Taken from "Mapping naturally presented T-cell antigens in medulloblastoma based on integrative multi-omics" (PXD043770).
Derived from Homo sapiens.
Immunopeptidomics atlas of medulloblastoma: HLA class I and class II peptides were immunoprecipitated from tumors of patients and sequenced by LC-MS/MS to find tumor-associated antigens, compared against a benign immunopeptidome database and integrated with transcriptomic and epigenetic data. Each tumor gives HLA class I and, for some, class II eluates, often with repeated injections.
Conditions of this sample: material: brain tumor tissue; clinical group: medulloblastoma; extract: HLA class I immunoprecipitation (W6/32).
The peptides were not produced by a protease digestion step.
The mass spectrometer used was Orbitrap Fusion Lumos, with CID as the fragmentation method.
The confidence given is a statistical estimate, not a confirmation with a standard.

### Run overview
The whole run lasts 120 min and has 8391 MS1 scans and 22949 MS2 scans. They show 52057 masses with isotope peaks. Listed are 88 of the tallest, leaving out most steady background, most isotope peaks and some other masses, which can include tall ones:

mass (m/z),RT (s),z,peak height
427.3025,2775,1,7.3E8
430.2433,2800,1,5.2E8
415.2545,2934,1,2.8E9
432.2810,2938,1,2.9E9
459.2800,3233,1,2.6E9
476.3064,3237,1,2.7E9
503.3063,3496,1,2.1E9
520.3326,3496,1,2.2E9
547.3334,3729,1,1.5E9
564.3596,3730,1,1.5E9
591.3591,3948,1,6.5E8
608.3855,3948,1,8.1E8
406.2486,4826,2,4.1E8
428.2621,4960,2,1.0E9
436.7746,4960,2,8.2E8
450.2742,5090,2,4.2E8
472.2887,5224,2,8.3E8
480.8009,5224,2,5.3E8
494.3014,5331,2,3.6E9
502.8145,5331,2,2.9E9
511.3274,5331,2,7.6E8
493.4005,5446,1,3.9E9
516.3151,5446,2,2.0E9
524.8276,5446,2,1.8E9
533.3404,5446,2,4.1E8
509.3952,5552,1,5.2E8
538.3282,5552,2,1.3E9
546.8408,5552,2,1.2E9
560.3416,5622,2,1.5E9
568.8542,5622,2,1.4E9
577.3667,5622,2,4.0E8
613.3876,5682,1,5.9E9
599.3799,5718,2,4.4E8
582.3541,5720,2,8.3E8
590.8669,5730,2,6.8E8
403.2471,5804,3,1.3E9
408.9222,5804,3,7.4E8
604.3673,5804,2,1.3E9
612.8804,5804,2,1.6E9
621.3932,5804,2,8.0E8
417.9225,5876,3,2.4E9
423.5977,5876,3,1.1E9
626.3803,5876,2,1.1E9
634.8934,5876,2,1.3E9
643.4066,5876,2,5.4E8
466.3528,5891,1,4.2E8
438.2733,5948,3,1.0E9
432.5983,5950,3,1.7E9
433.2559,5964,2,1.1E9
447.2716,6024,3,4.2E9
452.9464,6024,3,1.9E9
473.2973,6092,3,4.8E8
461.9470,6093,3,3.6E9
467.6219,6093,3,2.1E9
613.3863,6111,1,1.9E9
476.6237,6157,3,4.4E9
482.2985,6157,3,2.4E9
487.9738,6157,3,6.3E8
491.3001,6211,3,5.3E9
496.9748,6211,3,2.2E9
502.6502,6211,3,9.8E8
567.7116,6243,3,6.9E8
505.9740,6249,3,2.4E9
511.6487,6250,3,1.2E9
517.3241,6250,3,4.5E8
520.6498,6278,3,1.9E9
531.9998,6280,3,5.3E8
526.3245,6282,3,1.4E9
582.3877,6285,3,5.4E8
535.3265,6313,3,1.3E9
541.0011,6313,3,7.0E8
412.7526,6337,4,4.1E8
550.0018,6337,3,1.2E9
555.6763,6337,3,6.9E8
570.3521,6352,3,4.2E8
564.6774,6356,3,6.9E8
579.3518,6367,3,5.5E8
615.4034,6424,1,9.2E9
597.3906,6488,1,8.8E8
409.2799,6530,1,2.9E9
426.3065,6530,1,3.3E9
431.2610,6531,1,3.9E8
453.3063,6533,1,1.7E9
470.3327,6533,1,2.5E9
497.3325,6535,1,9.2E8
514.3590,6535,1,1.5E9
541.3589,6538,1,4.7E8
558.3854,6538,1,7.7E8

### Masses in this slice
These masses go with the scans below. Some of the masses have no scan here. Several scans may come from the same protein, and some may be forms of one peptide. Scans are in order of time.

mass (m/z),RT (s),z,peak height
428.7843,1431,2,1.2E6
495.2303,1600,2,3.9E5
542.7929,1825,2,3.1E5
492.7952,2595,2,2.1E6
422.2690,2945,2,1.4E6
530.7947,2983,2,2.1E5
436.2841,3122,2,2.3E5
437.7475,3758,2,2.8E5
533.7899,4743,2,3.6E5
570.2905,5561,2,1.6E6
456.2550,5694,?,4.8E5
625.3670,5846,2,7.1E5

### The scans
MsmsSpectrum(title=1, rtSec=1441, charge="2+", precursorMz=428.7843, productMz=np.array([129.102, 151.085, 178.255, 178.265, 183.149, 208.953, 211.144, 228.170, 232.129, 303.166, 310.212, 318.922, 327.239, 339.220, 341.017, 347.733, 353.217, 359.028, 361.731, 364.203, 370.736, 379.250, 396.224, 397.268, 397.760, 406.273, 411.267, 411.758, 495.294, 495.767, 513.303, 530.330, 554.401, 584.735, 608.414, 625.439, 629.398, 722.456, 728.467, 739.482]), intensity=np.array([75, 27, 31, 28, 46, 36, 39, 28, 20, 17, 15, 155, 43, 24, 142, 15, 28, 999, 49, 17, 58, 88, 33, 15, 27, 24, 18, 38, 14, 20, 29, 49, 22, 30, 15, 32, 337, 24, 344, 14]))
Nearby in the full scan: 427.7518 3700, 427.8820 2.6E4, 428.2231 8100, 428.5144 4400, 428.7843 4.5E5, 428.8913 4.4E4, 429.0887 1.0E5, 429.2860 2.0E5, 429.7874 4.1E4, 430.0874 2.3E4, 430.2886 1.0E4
Assigned peaks: y2 = 232.129; y3 = 303.166; y5 = 530.330; y6 = 629.398; y7 = 728.467; b2 = 228.170; b3 = 327.239; b5 = 554.401; b6 = 625.439; b7 = 739.482; y5-NH3 = 513.303; b2-NH3 = 211.144; b3-NH3 = 310.212; b6-NH3 = 608.414; b7-NH3 = 722.456; b7-NH3²⁺ = 361.731
Putative peptide: KVVKVANV
P(correct): 0.99

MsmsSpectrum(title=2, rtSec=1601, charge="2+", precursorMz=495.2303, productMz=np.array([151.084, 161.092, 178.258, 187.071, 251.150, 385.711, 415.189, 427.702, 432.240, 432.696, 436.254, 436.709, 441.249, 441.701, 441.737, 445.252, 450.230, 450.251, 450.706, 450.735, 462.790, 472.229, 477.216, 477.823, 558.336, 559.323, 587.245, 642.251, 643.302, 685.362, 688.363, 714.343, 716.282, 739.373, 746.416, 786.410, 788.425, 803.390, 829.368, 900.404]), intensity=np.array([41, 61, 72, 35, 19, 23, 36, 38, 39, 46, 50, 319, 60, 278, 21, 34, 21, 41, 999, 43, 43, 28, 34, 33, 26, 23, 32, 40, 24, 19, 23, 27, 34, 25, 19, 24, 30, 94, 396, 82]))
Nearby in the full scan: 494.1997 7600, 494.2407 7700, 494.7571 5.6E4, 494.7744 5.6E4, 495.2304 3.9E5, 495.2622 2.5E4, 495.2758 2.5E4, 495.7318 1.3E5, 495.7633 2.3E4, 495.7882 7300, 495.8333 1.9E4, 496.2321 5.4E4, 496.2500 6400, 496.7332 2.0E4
Assigned peaks: y2 = 161.092; y5 = 559.323; y6 = 688.363; y7 = 803.390; b2 = 187.071; b5 = 587.245; b6 = 716.282; b7 = 829.368; b7²⁺ = 415.189; b8 = 900.404; b8²⁺ = 450.706; b8-H2O²⁺ = 441.701
Putative peptide: GEDERELAA
P(correct): 0.99

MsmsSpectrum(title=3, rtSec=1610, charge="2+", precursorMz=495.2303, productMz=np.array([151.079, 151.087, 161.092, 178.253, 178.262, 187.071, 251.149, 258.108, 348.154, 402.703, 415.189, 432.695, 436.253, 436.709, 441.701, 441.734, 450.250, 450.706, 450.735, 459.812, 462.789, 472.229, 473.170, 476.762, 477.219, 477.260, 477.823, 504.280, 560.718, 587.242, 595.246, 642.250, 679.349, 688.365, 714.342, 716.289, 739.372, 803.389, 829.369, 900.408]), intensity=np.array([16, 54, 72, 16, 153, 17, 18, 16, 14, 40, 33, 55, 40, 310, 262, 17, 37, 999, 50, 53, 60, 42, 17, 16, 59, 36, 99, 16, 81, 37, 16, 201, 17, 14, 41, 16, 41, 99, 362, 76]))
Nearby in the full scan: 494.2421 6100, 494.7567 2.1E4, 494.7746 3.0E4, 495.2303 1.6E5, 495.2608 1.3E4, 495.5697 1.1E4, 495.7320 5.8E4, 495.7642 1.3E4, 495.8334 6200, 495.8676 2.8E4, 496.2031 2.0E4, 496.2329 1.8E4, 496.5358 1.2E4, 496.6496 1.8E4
Same precursor as scan 2 and at about the same time. Recurring here: scan 2's b6, b7, b7²⁺, b8, b8²⁺, y2, y6 and y7.
Assigned peaks: y2 = 161.092; y6 = 688.365; y7 = 803.389; b2 = 187.071; b5 = 587.242; b6 = 716.289; b7 = 829.369; b7²⁺ = 415.189; b8 = 900.408; b8²⁺ = 450.706; b8-H2O²⁺ = 441.701
Putative peptide: GEDERELAA
P(correct): 0.99

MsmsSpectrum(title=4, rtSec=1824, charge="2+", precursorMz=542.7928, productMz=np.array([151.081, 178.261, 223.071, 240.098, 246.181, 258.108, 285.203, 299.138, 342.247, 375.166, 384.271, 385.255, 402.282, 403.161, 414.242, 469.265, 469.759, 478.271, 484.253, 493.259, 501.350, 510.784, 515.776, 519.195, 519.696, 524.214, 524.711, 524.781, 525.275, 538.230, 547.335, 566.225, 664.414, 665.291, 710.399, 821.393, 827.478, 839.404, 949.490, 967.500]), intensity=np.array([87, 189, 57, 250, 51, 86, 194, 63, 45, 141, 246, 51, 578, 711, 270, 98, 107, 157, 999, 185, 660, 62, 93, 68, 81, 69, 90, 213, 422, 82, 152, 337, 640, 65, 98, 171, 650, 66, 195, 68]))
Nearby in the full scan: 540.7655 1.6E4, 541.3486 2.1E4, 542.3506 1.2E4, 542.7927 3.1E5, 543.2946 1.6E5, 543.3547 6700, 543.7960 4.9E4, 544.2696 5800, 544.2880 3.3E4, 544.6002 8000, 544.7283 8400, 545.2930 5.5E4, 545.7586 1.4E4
Assigned peaks: y2 = 246.181; y3 = 402.282; y4 = 501.350; y5 = 664.414; y6 = 827.478; y6²⁺ = 414.242; y7²⁺ = 478.271; b2 = 258.108; b6 = 839.404; b7 = 967.500; b7²⁺ = 484.253; y3-H2O = 384.271; y3-NH3 = 385.255; y7-NH3²⁺ = 469.759; b2-H2O = 240.098; b3-H2O = 403.161; b4-H2O = 566.225; b5-H2O = 665.291; b6-H2O = 821.393; b7-H2O = 949.490; internal RK = 285.203; internal YVRK = 547.335
Putative peptide: EQYYVRKV
P(correct): 0.99

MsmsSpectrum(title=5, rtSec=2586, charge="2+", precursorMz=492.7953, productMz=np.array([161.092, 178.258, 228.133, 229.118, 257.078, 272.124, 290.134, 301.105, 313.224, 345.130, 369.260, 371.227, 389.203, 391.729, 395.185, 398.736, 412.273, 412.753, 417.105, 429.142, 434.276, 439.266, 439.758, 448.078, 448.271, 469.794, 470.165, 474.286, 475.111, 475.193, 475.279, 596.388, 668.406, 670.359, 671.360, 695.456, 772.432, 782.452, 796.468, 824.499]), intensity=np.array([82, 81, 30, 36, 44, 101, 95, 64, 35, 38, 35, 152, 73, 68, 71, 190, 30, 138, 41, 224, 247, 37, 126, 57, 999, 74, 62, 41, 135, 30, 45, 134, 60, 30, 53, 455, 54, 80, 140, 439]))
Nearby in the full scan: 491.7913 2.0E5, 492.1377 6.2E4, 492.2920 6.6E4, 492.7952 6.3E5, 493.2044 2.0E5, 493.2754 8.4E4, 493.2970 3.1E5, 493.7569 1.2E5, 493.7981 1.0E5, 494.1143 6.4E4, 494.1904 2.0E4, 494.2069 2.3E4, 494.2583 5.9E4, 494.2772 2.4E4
Assigned peaks: y2 = 161.092; y3 = 290.134; y4 = 389.203; y7 = 772.432; b3 = 369.260; b5 = 596.388; b6 = 695.456; b7 = 824.499; b7²⁺ = 412.753; b8²⁺ = 448.271; y3-H2O = 272.124; b8-H2O²⁺ = 439.266; b8-NH3²⁺ = 439.758; internal NI = 228.133; internal VE = 229.118
Putative peptide: VIRNIVEAA
P(correct): 0.99

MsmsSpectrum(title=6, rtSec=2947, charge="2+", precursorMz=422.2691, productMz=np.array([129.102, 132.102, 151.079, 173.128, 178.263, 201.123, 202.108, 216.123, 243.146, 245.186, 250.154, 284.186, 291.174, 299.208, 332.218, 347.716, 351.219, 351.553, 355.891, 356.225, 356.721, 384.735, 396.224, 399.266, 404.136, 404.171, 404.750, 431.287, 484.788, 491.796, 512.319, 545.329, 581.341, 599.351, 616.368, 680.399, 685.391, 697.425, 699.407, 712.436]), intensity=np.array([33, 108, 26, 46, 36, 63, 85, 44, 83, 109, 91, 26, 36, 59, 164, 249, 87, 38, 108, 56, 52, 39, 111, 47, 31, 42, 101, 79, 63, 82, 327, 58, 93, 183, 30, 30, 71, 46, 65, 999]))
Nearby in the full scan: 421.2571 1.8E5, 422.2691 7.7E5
Assigned peaks: y1 = 132.102; y2 = 245.186; y3 = 332.218; y4 = 431.287; y5 = 545.329; y6 = 616.368; b3 = 299.208; b5 = 512.319; b6 = 599.351; b7 = 712.436; b7²⁺ = 356.721; y7-H2O = 697.425; b4-NH3 = 396.224; b6-H2O = 581.341; b6-H2O²⁺ = 291.174; b7-H2O²⁺ = 347.716; internal SL-CO = 173.128; internal SL = 201.123
Putative peptide: KVANVSLL
P(correct): 0.99

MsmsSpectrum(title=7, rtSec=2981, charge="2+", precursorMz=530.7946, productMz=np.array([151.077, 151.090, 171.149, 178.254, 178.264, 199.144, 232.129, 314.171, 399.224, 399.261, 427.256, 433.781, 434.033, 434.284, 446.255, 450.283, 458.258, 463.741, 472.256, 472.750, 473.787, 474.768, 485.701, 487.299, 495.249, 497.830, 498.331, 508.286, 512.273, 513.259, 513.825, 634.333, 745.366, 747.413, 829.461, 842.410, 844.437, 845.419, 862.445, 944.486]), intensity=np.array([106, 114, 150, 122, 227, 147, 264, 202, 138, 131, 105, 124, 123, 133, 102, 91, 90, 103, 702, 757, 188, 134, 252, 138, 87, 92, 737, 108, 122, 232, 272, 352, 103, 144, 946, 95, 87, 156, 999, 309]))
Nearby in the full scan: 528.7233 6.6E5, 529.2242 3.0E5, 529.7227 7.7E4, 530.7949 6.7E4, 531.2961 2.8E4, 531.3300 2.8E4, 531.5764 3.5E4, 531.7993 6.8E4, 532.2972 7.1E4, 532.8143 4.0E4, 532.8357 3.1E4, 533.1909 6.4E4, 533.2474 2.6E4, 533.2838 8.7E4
Assigned peaks: y2 = 232.129; y4 = 487.299; y5 = 634.333; y6 = 747.413; y7 = 862.445; b2 = 199.144; b3 = 314.171; b4 = 427.256; b7 = 829.461; b8²⁺ = 472.256; y7-H2O = 844.437; y7-NH3 = 845.419; y8-NH3 = 944.486; y8-NH3²⁺ = 472.750; b8-NH3²⁺ = 463.741; a2 = 171.149; a4 = 399.261
Putative peptide: VVDIM[Oxidation]RVNV
P(correct): 0.99

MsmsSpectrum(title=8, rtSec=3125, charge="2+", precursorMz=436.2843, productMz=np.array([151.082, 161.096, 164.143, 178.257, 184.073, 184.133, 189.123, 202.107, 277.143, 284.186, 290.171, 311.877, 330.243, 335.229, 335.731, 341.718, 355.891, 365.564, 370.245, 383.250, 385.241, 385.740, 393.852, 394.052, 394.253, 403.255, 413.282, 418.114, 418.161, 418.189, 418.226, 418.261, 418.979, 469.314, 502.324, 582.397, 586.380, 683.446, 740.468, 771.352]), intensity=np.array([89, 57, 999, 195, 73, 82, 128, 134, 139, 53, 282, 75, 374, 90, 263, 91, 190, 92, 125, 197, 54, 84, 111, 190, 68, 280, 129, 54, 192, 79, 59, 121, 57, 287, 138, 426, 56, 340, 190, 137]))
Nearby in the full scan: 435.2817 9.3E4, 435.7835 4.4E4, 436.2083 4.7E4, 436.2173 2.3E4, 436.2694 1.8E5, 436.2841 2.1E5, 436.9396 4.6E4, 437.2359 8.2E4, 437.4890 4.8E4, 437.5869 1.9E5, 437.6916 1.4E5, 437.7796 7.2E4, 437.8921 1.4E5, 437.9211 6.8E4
Assigned peaks: y2 = 189.123; y3 = 290.171; y4 = 403.255; y5 = 502.324; b3 = 370.245; b4 = 469.314; b5 = 582.397; b6 = 683.446; b7 = 740.468; y4-H2O = 385.241
Putative peptide: KQIVLTGI
P(correct): 0.95

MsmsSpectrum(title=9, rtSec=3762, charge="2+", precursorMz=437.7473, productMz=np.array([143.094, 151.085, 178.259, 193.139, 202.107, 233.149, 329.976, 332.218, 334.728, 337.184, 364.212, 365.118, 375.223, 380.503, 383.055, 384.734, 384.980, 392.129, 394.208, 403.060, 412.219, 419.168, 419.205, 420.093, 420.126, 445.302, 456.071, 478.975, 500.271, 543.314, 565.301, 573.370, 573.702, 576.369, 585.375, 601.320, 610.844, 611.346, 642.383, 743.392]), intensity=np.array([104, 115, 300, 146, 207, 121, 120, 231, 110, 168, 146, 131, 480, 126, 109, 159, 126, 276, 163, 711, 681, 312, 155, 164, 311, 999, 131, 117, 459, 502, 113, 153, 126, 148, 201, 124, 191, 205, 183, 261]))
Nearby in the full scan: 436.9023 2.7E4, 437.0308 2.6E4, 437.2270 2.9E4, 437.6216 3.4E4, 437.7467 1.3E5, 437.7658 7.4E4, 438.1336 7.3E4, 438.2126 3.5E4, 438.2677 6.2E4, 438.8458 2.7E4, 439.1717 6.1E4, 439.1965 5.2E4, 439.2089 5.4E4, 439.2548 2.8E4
Assigned peaks: y4 = 375.223; b5 = 500.271; b6 = 601.320; b8 = 743.392
Putative peptide: ALSEVTAAL
P(correct): 0.70
Runners-up: other - 0.30

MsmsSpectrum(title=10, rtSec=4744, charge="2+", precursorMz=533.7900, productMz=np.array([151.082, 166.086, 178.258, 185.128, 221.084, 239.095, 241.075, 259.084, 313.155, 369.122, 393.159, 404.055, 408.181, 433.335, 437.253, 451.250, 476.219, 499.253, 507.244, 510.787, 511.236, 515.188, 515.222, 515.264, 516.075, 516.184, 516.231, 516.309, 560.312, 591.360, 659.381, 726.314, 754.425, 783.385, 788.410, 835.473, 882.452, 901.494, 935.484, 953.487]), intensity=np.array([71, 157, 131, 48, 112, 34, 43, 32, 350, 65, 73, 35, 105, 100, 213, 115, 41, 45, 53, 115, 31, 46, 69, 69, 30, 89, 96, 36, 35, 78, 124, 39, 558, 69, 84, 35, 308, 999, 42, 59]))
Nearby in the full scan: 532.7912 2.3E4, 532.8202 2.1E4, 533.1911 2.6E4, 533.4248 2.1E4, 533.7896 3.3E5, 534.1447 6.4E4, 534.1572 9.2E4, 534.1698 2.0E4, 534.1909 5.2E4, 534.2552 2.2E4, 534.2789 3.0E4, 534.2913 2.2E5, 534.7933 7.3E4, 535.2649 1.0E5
Assigned peaks: y1 = 166.086; y2 = 313.155; y3 = 476.219; y6 = 783.385; y7 = 882.452; y8 = 953.487; b2 = 185.128; b6 = 591.360; b7 = 754.425; b8 = 901.494; b8²⁺ = 451.250
Putative peptide: IAVGHIYFF
P(correct): 0.99

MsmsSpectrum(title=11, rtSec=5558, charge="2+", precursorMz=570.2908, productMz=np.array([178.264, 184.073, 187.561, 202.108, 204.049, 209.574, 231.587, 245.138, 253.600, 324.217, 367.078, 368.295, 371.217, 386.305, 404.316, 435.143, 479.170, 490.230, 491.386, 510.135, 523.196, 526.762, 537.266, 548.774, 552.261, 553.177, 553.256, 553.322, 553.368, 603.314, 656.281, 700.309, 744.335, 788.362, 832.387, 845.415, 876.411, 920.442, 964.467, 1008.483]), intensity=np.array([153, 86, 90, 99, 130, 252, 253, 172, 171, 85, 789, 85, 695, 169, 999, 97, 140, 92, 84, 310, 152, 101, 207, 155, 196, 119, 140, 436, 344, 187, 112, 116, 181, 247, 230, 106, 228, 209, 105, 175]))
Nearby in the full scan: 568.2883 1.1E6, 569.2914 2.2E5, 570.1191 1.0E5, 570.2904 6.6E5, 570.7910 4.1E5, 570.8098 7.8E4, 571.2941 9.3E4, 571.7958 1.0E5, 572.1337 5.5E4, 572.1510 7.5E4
Assigned peaks: y5 = 537.266; b4 = 490.230; b5 = 603.314; b8 = 845.415; b9 = 1008.483
Putative peptide: NLFDLGGQYL
P(correct): 0.90

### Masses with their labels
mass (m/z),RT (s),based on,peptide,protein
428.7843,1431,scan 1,KVVKVANV,RPS23
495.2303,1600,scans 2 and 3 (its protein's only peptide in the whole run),GEDERELAA,SF3B3 (rests on one peptide)
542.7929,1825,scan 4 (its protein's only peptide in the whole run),EQYYVRKV,BICD2 (rests on one peptide)
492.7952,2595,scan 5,VIRNIVEAA,RPS26 (or a close relative)
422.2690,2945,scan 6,KVANVSLL,RPS23
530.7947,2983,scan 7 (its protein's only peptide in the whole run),VVDIM[Oxidation]RVNV,VAMP2 (or a close relative) (rests on one peptide)
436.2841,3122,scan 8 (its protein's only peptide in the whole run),KQIVLTGI,VPS35 (rests on one peptide)
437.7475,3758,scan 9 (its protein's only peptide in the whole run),ALSEVTAAL (uncertain),"STIM1, if the peptide is right (rests on one peptide)"
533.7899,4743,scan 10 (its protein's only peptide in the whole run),IAVGHIYFF,DERL2 (rests on one peptide)
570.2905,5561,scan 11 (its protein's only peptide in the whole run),NLFDLGGQYL,PUF60 (rests on one peptide)
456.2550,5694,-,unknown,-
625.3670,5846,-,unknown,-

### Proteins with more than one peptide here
- Scans 1 and 6: 2 peptides of Small ribosomal subunit protein uS12 (RPS23, P62266). These scans cover residues 121-131 of its 143 residues.